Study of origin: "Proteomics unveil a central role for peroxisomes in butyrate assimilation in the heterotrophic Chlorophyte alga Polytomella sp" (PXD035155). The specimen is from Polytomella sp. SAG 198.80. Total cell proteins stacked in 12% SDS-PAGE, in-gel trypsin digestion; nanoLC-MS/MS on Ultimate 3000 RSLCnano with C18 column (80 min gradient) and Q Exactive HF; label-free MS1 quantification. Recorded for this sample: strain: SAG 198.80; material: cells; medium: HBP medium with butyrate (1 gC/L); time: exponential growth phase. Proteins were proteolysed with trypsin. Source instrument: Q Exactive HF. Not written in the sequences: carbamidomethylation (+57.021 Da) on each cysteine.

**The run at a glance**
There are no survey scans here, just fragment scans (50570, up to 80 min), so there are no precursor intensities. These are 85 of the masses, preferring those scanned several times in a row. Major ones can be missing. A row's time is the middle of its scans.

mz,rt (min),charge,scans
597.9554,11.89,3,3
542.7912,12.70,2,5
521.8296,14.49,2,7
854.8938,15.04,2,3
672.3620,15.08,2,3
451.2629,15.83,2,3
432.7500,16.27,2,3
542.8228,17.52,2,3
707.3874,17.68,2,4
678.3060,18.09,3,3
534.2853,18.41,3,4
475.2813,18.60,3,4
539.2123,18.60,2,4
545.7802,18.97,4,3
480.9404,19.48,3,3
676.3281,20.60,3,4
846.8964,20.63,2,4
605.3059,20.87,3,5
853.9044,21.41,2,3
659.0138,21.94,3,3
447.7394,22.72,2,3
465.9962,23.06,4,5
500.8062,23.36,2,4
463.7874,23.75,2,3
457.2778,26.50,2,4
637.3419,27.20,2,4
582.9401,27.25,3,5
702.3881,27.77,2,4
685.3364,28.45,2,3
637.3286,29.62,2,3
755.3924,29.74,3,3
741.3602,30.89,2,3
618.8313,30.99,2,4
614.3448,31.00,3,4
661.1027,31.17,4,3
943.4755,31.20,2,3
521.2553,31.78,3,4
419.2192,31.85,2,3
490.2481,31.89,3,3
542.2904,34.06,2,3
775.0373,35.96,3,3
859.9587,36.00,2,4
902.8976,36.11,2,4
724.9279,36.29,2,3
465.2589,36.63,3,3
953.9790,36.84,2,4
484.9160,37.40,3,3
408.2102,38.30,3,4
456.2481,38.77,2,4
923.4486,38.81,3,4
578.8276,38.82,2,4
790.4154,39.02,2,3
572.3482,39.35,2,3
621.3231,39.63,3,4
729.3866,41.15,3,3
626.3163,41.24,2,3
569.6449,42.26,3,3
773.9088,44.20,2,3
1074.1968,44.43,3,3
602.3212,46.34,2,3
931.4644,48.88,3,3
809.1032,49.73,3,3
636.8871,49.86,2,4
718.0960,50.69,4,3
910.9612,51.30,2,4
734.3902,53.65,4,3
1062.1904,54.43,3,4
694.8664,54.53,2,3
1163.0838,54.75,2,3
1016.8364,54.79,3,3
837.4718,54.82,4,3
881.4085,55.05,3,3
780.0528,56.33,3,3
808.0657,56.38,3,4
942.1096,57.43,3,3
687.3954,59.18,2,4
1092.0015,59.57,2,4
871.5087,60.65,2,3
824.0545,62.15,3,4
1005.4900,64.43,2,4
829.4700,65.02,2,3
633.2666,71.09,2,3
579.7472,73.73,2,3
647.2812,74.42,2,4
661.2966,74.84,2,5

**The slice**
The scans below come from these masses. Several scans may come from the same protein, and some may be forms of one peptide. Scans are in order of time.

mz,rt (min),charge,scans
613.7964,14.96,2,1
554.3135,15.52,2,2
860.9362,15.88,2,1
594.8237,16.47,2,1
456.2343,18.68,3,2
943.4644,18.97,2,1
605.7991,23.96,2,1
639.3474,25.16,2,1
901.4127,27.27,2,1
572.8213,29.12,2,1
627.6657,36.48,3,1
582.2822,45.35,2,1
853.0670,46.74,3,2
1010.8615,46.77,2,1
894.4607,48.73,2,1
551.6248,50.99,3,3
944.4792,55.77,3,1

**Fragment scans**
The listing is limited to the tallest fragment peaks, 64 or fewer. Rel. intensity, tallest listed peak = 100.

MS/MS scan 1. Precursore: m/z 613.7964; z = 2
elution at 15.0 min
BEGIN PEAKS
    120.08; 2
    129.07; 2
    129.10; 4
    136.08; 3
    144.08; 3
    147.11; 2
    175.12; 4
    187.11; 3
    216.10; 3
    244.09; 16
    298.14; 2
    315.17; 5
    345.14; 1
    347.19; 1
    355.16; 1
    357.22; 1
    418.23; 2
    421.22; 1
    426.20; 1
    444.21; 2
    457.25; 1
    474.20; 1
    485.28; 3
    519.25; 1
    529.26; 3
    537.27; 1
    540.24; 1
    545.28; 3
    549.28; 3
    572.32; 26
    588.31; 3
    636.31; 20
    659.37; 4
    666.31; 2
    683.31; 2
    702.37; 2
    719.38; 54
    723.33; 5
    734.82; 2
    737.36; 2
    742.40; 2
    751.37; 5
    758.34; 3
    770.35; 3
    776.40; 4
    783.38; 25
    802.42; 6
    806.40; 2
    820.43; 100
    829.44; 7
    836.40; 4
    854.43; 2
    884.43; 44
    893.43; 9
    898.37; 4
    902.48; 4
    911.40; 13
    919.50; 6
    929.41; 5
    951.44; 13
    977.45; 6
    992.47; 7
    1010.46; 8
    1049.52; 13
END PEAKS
Leading candidate: AGDVTFSQVM(ox)R [near certain, 99%]
Protein: RRM domain-containing protein (PPAR00522_LOCUS14944, A0A7S0YK93, Polytomella parva)
Assignments:
- 120.08: imm(F)
- 129.07: b2
- 175.12: y1
- 216.10: a3
- 244.09: b3
- 315.17: internal-SQV
- 357.22: y3-CH4SO
- 421.22: y3
- 426.20: b5-H2O
- 444.21: b5
- 485.28: y4-CH4SO
- 549.28: y4
- 572.32: y5-CH4SO
- 636.31: y5
- 719.38: y6-CH4SO
- 783.38: y6
- 820.43: y7-CH4SO
- 884.43: y7
- 919.50: y8-CH4SO

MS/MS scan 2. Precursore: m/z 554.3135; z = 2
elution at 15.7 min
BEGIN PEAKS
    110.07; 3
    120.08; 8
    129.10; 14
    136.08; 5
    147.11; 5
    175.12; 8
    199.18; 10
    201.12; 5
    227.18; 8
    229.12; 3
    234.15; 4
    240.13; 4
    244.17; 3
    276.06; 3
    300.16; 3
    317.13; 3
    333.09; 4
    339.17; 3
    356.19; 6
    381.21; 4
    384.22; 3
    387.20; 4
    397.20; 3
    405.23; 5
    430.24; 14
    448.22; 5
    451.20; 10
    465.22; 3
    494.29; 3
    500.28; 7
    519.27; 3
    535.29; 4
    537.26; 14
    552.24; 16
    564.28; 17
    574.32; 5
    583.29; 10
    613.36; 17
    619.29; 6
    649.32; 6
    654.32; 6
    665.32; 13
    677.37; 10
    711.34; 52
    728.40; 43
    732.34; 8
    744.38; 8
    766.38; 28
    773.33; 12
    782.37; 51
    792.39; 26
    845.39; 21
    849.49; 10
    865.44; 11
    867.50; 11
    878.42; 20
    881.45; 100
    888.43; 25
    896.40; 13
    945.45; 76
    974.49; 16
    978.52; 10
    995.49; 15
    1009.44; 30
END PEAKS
Leading candidate: KEINQLFSK picked at isotope +1 [very likely, 85%]
Protein: RRM domain-containing protein (PPAR00522_LOCUS14944, A0A7S0YK93, Polytomella parva)
Assignments:
- 120.08: imm(F)
- 129.10: y1-H2O
- 147.11: y1
- 234.15: y2
- 240.13: b2-H2O
- 381.21: y3
- 494.29: y4
- 849.49: y7
- 978.52: y8

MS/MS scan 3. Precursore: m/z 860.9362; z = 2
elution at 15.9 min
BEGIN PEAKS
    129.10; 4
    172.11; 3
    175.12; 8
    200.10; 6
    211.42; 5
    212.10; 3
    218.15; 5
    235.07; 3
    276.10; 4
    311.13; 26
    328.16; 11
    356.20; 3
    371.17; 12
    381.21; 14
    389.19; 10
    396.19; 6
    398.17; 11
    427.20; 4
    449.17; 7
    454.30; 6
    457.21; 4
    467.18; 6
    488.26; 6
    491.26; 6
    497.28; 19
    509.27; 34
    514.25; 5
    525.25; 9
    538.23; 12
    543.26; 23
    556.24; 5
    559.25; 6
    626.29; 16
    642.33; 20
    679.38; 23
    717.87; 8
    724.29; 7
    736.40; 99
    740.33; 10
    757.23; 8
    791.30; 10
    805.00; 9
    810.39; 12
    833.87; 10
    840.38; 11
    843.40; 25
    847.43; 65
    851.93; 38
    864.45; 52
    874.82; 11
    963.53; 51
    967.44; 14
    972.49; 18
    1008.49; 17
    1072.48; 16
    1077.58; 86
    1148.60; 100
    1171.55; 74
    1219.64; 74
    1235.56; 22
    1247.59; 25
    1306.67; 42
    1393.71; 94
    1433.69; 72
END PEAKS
Leading candidate: QAQSSAANVQGGLGAYAK [near certain, 99%]
Protein: tRNA synthetases class I catalytic domain-containing protein (PPAR00522_LOCUS7751, A0A7S0UX92, Polytomella parva)
Assignments:
- 129.10: y1-H2O
- 172.11: a2
- 200.10: b2
- 218.15: y2
- 311.13: b3-NH3
- 328.16: b3
- 381.21: y3
- 398.17: b4-NH3
- 509.27: y5
- 556.24: b6-NH3
- 626.29: b7-H2O
- 679.38: y7
- 736.40: y8
- 740.33: b8-H2O
- 840.38: b9-NH3
- 847.43: y9-NH3
- 851.93: parent-H2O(2+)
- 864.45: y9
- 963.53: y10
- 967.44: b10-H2O
- 1077.58: y11
- 1148.60: y12
- 1219.64: y13
- 1306.67: y14
- 1393.71: y15

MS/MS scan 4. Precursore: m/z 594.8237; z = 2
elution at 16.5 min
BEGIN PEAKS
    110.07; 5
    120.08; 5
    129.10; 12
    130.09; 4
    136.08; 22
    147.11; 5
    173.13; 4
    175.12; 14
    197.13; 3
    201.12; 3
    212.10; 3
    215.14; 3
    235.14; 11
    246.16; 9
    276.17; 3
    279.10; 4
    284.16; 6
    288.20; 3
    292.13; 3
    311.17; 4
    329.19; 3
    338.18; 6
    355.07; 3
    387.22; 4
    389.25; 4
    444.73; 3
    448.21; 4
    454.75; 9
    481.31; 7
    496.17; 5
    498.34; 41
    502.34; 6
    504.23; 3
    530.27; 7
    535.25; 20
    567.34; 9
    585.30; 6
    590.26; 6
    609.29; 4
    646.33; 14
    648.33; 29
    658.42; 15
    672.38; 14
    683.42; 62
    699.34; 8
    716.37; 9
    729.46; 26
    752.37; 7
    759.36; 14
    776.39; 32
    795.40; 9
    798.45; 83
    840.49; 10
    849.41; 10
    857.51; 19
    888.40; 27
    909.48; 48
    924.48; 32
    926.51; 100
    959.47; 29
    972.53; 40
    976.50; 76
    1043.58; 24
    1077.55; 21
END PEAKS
Leading candidate: VYQDGQPLIR [near certain, 99%]
Protein: Cyclic nucleotide-binding domain-containing protein (PPAR00522_LOCUS985, A0A7S0YDM1, Polytomella parva)
Assignments:
- 136.08: imm(Y)
- 175.12: y1
- 235.14: a2
- 288.20: y2
- 454.75: y8-H2O(2+)
- 481.31: y4-NH3
- 498.34: y4
- 683.42: y6
- 798.45: y7
- 909.48: y8-NH3
- 926.51: y8

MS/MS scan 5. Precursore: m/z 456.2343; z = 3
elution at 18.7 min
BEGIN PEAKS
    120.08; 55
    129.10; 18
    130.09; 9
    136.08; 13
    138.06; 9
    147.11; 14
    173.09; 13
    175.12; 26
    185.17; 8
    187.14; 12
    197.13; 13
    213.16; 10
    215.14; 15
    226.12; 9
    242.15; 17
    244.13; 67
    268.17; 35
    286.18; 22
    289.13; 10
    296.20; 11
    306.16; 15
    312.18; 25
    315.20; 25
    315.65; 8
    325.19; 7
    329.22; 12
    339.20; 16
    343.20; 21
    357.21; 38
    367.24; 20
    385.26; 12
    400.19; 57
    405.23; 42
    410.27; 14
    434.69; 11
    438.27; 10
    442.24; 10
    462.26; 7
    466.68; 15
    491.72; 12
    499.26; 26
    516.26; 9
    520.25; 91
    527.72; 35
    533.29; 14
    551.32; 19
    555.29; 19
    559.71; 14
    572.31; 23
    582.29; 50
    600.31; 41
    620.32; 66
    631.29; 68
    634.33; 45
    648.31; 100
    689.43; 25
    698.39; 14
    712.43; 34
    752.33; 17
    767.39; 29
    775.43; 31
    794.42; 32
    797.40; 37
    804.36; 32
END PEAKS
Leading candidate: RAGDVTFSQVMR [near certain, 99%]
Protein: RRM domain-containing protein (PPAR00522_LOCUS14944, A0A7S0YK93, Polytomella parva)
Assignments:
- 120.08: imm(F)
- 175.12: y1
- 289.13: y2-NH3
- 306.16: y2
- 400.19: b4
- 405.23: y3
- 499.26: b5
- 516.26: y4-NH3
- 533.29: y4
- 572.31: a6
- 582.29: b6-H2O
- 600.31: b6
- 620.32: y5
- 767.39: y6

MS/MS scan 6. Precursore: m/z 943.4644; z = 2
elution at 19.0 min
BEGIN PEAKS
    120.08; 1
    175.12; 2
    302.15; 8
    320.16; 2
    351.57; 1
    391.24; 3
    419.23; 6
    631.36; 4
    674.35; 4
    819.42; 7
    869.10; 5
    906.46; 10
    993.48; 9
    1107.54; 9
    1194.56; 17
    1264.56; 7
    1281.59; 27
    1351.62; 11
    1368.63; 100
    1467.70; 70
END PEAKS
Leading candidate: ATFVVSSSNSSSTGGGLTAR [near certain, 99%]
Protein: Cyclic nucleotide-binding domain-containing protein (PPAR00522_LOCUS985, A0A7S0YDM1, Polytomella parva)
Assignments:
- 120.08: imm(F)
- 175.12: y1
- 302.15: b3-H2O
- 320.16: b3
- 419.23: b4
- 631.36: y7
- 674.35: b7-H2O
- 819.42: y9
- 906.46: y10
- 993.48: y11
- 1107.54: y12
- 1194.56: y13
- 1264.56: y14-NH3
- 1281.59: y14
- 1351.62: b15-H2O
- 1368.63: y15
- 1467.70: y16

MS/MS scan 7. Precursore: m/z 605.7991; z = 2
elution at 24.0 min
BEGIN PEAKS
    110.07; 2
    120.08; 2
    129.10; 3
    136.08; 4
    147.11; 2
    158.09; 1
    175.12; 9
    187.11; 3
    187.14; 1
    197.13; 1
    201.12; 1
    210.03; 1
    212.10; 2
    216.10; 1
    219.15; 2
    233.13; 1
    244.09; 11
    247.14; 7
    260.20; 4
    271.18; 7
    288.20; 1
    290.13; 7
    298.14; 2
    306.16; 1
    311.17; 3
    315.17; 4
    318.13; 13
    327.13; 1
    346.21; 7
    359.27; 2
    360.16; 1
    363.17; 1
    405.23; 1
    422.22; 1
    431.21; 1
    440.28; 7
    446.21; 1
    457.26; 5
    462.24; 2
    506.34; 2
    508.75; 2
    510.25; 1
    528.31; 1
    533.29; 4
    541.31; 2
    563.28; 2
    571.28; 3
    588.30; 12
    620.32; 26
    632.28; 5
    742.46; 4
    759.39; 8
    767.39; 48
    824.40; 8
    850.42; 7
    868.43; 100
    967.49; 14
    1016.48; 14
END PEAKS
Compared with scan 1, the neutral mass is about 15.99 Da lighter. The peaks in common include scan 1's b3 and y1. Shifted by that mass: scan 1's y3 to 405.23, y4 to 533.29, y5 to 620.32, y6 to 767.39, y7 to 868.43.
Leading candidate: AGDVTFSQVMR [near certain, 99%]
Protein: RRM domain-containing protein (PPAR00522_LOCUS14944, A0A7S0YK93, Polytomella parva)
Assignments:
- 120.08: imm(F)
- 158.09: y1-NH3
- 175.12: y1
- 201.12: internal-VT
- 216.10: a3
- 244.09: b3
- 306.16: y2
- 315.17: internal-SQV
- 405.23: y3
- 446.21: internal-SQVM
- 533.29: y4
- 620.32: y5
- 767.39: y6
- 850.42: y7-H2O
- 868.43: y7

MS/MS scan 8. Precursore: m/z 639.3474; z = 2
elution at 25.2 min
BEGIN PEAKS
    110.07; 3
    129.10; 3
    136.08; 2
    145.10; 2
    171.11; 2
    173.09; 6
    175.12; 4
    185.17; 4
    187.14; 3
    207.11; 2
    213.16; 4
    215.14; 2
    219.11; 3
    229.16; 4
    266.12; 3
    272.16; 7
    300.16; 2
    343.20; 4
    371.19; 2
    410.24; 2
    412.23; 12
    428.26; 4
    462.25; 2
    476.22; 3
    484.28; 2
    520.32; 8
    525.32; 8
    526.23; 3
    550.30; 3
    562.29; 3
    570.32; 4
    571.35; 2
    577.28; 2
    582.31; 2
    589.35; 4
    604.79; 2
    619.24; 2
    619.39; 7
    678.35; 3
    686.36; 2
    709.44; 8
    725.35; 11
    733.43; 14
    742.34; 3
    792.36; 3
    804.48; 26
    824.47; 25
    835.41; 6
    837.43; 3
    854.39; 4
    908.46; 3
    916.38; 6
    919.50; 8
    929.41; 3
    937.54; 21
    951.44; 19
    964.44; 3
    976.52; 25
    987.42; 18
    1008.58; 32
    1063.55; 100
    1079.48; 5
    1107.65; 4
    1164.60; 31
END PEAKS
Leading candidate: ITSGDANVFVVR [near certain, 99%]
Protein: Activator of Hsp90 ATPase AHSA1-like N-terminal domain-containing protein (PPAR00522_LOCUS17442, A0A7S0VB29, Polytomella parva)
Assignments:
- 175.12: y1
- 187.14: a2
- 215.14: b2
- 520.32: y4
- 619.39: y5
- 733.43: y6
- 804.48: y7
- 919.50: y8
- 976.52: y9
- 1063.55: y10
- 1164.60: y11

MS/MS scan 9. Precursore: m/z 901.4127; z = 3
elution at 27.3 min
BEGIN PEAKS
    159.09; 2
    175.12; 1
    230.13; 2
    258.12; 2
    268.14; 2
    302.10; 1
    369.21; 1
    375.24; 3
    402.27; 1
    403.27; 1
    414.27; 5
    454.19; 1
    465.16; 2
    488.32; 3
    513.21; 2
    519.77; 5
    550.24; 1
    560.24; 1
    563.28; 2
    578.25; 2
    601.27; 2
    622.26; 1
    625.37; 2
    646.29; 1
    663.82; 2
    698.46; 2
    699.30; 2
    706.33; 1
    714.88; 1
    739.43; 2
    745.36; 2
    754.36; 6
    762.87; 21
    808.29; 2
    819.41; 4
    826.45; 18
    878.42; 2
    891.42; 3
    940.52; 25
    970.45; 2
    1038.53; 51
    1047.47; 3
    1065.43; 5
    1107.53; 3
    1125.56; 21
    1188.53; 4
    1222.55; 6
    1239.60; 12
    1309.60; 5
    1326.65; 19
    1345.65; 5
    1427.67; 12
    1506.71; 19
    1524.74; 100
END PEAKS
Leading candidate: WAAGSGAYGEDLPTSNSPDSNHLSIR [very likely, 90%]
Protein: tRNA synthetases class I catalytic domain-containing protein (PPAR00522_LOCUS7751, A0A7S0UX92, Polytomella parva)
Assignments:
- 159.09: imm(W)
- 175.12: y1
- 230.13: a2
- 258.12: b2
- 302.10: internal-GED
- 375.24: y3
- 465.16: internal-YGED
- 488.32: y4
- 519.77: y9(2+)
- 563.28: y10(2+)
- 601.27: b7
- 625.37: y5
- 663.82: y12(2+)
- 739.43: y6
- 754.36: y14-NH3(2+)
- 762.87: y14(2+)
- 819.41: y15(2+)
- 826.45: y7
- 1038.53: y9
- 1065.43: b11
- 1125.56: y10
- 1239.60: y11
- 1309.60: y12-NH3
- 1326.65: y12
- 1427.67: y13
- 1506.71: y14-H2O
- 1524.74: y14

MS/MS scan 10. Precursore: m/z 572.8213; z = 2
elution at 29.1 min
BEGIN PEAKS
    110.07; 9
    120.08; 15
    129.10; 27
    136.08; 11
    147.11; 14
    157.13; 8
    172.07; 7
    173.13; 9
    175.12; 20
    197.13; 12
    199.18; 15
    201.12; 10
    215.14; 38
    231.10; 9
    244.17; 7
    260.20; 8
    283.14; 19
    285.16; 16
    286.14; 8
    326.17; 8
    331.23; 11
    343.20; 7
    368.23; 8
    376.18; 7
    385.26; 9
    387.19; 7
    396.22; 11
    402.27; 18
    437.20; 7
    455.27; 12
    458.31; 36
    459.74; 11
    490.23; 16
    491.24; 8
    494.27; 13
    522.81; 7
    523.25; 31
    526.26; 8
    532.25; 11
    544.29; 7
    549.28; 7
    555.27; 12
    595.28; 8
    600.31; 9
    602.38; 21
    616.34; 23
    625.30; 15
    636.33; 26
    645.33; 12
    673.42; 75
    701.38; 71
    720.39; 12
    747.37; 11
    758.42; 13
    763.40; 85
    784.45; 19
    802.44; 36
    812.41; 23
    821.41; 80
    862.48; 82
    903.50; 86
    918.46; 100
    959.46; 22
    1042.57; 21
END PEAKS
Leading candidate: LIPGQIFNDK [very likely, 90%]
Protein: Cyclic nucleotide-binding domain-containing protein (PPAR00522_LOCUS985, A0A7S0YDM1, Polytomella parva)
Assignments:
- 120.08: imm(F)
- 129.10: y1-H2O
- 147.11: y1
- 199.18: a2
- 283.14: internal-PGQ
- 376.18: y3
- 396.22: internal-IPGQ
- 459.74: y8(2+)
- 490.23: internal-IFND
- 523.25: y4
- 636.33: y5
- 747.37: y6-NH3
- 821.41: y7
- 918.46: y8

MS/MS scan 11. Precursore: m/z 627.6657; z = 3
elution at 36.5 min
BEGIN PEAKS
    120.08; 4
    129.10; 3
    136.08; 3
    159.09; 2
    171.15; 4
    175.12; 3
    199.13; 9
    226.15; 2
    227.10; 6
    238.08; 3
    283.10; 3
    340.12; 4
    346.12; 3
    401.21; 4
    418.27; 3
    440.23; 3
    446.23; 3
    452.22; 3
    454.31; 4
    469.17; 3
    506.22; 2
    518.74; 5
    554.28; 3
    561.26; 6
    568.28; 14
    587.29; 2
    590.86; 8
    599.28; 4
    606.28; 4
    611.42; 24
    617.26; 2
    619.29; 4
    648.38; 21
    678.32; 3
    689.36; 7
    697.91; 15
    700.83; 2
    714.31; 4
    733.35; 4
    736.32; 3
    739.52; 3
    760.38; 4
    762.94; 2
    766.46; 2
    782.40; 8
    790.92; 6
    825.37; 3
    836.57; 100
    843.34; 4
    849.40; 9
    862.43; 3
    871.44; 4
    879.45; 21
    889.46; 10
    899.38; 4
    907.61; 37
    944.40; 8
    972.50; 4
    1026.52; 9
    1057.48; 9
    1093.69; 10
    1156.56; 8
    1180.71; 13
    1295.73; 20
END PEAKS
Leading candidate: EGGGGEVDSWAPKPLLLR [near certain, 99%]
Protein: tRNA synthetases class I catalytic domain-containing protein (PPAR00522_LOCUS7751, A0A7S0UX92, Polytomella parva)
Assignments:
- 159.09: imm(W)
- 175.12: y1
- 226.15: internal-PK
- 283.10: b4-H2O
- 340.12: b5-H2O
- 454.31: y8(2+)
- 469.17: b6-H2O
- 590.86: y10(2+)
- 611.42: y5
- 648.38: y11(2+)
- 697.91: y12(2+)
- 739.52: y6
- 836.57: y7
- 907.61: y8
- 1093.69: y9
- 1180.71: y10
- 1295.73: y11

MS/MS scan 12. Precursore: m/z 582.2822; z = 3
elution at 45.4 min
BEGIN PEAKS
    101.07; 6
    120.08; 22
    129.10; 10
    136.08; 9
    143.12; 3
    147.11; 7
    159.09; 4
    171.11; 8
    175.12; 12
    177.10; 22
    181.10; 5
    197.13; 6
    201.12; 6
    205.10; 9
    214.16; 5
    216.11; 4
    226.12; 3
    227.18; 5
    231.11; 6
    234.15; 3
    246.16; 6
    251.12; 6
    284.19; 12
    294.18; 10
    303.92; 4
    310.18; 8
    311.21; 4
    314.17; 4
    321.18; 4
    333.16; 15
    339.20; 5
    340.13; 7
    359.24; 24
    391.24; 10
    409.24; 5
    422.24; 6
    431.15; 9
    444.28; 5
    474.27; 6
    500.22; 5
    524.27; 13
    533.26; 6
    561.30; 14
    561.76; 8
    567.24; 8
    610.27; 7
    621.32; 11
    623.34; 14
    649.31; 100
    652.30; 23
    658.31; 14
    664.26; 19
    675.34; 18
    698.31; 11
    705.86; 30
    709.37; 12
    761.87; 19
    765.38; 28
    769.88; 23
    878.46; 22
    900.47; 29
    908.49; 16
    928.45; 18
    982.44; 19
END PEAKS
Leading candidate: GSNSDYRSLGFLSADR [toss-up, 40%]
Protein: Uncharacterized protein (PPAR00522_LOCUS13241, A0A7S0V1I7, Polytomella parva), if the peptide is right
Assignments:
- 120.08: imm(F)
- 136.08: imm(Y)
- 175.12: y1
- 181.10: y3(2+)
- 231.11: a3
- 561.30: y5
- 649.31: b12(2+)
- 765.38: y7
- 878.46: y8

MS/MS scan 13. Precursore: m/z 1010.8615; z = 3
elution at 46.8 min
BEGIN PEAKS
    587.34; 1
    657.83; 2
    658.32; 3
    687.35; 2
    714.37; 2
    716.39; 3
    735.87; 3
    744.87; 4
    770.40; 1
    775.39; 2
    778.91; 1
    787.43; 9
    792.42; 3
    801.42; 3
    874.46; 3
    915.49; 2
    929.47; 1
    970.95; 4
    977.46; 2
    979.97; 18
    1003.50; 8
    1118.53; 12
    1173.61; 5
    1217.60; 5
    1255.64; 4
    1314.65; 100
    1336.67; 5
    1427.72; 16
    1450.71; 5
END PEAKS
Leading candidate: no peptide assigned

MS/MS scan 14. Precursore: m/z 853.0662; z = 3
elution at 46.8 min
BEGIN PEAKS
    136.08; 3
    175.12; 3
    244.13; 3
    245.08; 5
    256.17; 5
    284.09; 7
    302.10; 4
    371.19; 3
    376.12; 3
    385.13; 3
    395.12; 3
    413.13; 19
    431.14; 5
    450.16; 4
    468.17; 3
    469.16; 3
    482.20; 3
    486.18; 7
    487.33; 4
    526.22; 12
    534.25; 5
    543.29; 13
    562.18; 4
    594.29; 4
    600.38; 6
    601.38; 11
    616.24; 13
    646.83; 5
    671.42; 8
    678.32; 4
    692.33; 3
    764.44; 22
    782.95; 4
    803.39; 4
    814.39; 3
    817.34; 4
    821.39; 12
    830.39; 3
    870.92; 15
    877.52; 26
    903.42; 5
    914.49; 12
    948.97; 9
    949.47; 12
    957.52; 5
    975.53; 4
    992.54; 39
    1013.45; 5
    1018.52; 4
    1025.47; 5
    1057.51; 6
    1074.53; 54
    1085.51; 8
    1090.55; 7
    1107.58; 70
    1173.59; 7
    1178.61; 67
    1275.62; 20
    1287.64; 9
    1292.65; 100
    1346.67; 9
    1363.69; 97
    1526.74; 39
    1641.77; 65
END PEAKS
Leading candidate: EGDEMVGVVDYANADDLYNALKR [near certain, 99%]
Protein: RRM domain-containing protein (PPAR00522_LOCUS14944, A0A7S0YK93, Polytomella parva)
Assignments:
- 136.08: imm(Y)
- 175.12: y1
- 245.08: internal-DE
- 256.17: internal-VGV
- 284.09: b3-H2O
- 302.10: b3
- 371.19: internal-GVVD
- 376.12: internal-DEM
- 413.13: b4-H2O
- 431.14: b4
- 487.33: y4
- 562.18: b5
- 601.38: y5
- 646.83: y11(2+)
- 764.44: y6
- 817.34: b8
- 821.39: y14(2+)
- 870.92: y15(2+)
- 877.52: y7
- 948.97: y17(2+)
- 949.47: y17(2+) 13C
- 975.53: y8-NH3
- 992.54: y8
- 1090.55: y9-NH3
- 1107.58: y9
- 1178.61: y10
- 1275.62: y11-NH3
- 1292.65: y11
- 1346.67: y12-NH3
- 1363.69: y12
- 1526.74: y13
- 1641.77: y14

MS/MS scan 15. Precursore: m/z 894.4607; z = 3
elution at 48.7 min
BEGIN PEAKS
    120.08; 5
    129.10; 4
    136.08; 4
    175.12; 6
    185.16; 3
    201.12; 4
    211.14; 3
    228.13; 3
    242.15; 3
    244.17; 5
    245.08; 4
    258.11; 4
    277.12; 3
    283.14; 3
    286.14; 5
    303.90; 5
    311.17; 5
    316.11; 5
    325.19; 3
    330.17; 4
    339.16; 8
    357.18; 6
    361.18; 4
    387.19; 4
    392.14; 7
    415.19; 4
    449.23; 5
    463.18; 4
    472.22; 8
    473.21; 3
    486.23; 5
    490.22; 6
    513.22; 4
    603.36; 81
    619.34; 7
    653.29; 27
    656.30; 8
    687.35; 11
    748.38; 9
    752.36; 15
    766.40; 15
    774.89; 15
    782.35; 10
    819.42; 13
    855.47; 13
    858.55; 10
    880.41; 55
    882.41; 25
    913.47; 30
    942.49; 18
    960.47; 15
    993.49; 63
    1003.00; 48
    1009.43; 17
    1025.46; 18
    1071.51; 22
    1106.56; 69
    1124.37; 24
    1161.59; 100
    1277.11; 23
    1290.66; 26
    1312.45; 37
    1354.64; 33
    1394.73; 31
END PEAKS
Leading candidate: VADEFISVTLDAEKGGEVTDPAIFR picked at isotope +2 [toss-up, 55%]
Protein: tRNA synthetases class I catalytic domain-containing protein (PPAR00522_LOCUS7751, A0A7S0UX92, Polytomella parva), if the peptide is right
Assignments:
- 120.08: imm(F)
- 175.12: y1
- 286.14: b3
- 316.11: internal-ADE
- 330.17: internal-TLD
- 387.19: a4
- 392.14: internal-DEF
- 415.19: b4
- 463.18: internal-ADEF
- 603.36: y5
- 819.42: y7
- 1003.00: y19(2+)
- 1161.59: y11
- 1290.66: y24(2+)

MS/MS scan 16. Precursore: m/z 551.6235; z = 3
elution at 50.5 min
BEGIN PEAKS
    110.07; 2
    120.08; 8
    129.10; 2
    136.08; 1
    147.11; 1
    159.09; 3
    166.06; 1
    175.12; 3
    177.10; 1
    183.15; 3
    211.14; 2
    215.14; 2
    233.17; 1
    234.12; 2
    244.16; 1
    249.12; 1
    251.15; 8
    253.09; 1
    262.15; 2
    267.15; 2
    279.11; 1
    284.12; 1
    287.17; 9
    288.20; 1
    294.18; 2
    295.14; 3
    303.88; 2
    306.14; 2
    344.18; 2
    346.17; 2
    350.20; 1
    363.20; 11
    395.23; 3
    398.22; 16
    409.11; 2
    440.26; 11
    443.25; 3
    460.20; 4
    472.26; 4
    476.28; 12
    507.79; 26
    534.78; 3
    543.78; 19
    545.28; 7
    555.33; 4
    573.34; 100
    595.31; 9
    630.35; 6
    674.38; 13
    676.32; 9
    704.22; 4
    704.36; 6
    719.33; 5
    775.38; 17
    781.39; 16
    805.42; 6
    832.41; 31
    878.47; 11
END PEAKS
Leading candidate: no confident match

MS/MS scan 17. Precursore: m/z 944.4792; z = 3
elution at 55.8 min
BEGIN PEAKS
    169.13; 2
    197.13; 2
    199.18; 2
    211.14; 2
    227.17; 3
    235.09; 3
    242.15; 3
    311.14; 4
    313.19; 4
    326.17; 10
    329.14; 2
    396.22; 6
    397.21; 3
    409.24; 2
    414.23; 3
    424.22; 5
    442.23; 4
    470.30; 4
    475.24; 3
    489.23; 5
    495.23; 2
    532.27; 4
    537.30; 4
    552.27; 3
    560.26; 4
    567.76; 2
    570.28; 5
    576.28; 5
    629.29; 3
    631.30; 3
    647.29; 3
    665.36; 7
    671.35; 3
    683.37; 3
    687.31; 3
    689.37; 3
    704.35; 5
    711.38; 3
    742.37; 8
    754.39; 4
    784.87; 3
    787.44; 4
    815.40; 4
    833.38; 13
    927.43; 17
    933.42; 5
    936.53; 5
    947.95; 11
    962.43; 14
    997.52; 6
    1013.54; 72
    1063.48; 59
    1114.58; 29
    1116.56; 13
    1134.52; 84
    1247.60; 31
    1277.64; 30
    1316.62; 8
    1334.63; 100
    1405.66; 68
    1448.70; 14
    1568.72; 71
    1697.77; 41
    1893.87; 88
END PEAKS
Leading candidate: EAAGLQLALAPVEYASLATEEQTHYR [near certain, 99%]
Protein: tRNA synthetases class I catalytic domain-containing protein (PPAR00522_LOCUS7751, A0A7S0UX92, Polytomella parva)
Assignments:
- 169.13: internal-PV-CO
- 197.13: internal-PV
- 242.15: internal-LQ
- 311.14: b4-H2O
- 313.19: internal-QLA
- 326.17: internal-PVE
- 329.14: b4
- 397.21: internal-APVE
- 414.23: a5
- 424.22: b5-H2O
- 442.23: b5
- 475.24: y3
- 489.23: internal-PVEY
- 552.27: b6-H2O
- 567.76: y9(2+)
- 570.28: b6
- 576.28: y4
- 665.36: b7-H2O
- 683.37: b7
- 687.31: y5-NH3
- 784.87: y13(2+)
- 833.38: y6
- 962.43: y7
- 1063.48: y8
- 1134.52: y9
- 1247.60: y10
- 1316.62: y11-H2O
- 1334.63: y11
- 1405.66: y12
- 1568.72: y13
- 1697.77: y14
- 1893.87: y16
Further peaks fit a co-eluting peptide: LLFSM(ox)YTPEVQNWLK (2+, m/z 942.98): b2 227.17, y6 787.44, y8 1013.54, y9 1114.58, y10 1277.64

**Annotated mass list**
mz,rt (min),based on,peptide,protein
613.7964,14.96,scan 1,AGDVTFSQVM(ox)R,RRM domain-containing protein (A0A7S0YK93)
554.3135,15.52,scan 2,KEINQLFSK picked at isotope +1,RRM domain-containing protein (A0A7S0YK93)
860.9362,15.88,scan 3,QAQSSAANVQGGLGAYAK,tRNA synthetases class I catalytic domain-containing protein (A0A7S0UX92)
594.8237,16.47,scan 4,VYQDGQPLIR,Cyclic nucleotide-binding domain-containing protein (A0A7S0YDM1)
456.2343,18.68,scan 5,RAGDVTFSQVMR,RRM domain-containing protein (A0A7S0YK93)
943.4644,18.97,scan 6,ATFVVSSSNSSSTGGGLTAR,Cyclic nucleotide-binding domain-containing protein (A0A7S0YDM1)
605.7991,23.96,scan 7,AGDVTFSQVMR,RRM domain-containing protein (A0A7S0YK93)
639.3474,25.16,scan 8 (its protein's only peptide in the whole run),ITSGDANVFVVR,Activator of Hsp90 ATPase AHSA1-like N-terminal domain-containing protein (A0A7S0VB29) (rests on one peptide)
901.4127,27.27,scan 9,WAAGSGAYGEDLPTSNSPDSNHLSIR,tRNA synthetases class I catalytic domain-containing protein (A0A7S0UX92)
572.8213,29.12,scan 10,LIPGQIFNDK,Cyclic nucleotide-binding domain-containing protein (A0A7S0YDM1)
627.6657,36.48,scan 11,EGGGGEVDSWAPKPLLLR,tRNA synthetases class I catalytic domain-containing protein (A0A7S0UX92)
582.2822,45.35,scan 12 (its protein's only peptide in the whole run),GSNSDYRSLGFLSADR (only a guess),"Uncharacterized protein (A0A7S0V1I7), if the peptide is right (rests on one peptide)"
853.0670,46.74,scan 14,EGDEMVGVVDYANADDLYNALKR,RRM domain-containing protein (A0A7S0YK93)
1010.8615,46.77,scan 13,not assigned,-
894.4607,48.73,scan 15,VADEFISVTLDAEKGGEVTDPAIFR picked at isotope +2 (uncertain),"tRNA synthetases class I catalytic domain-containing protein (A0A7S0UX92), if the peptide is right"
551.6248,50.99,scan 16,not assigned,-
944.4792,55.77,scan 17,EAAGLQLALAPVEYASLATEEQTHYR,tRNA synthetases class I catalytic domain-containing protein (A0A7S0UX92)

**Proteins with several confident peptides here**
- Scans 1, 2, 5, 7 and 14: 4 peptides of RRM domain-containing protein (PPAR00522_LOCUS14944, A0A7S0YK93, Polytomella parva). These scans cover residues 20-28 and 133-167 of its 330 residues.
- Scans 3, 9, 11 and 17: 4 peptides of tRNA synthetases class I catalytic domain-containing protein (PPAR00522_LOCUS7751, A0A7S0UX92, Polytomella parva). These scans cover residues 462-487, 769-794, 1001-1018 and 1080-1097 of its 1146 residues. Scan 15 may belong here too.
- Scans 4, 6 and 10: 3 peptides of Cyclic nucleotide-binding domain-containing protein (PPAR00522_LOCUS985, A0A7S0YDM1, Polytomella parva). These scans cover residues 325-334, 617-636 and 715-724 of its 780 residues.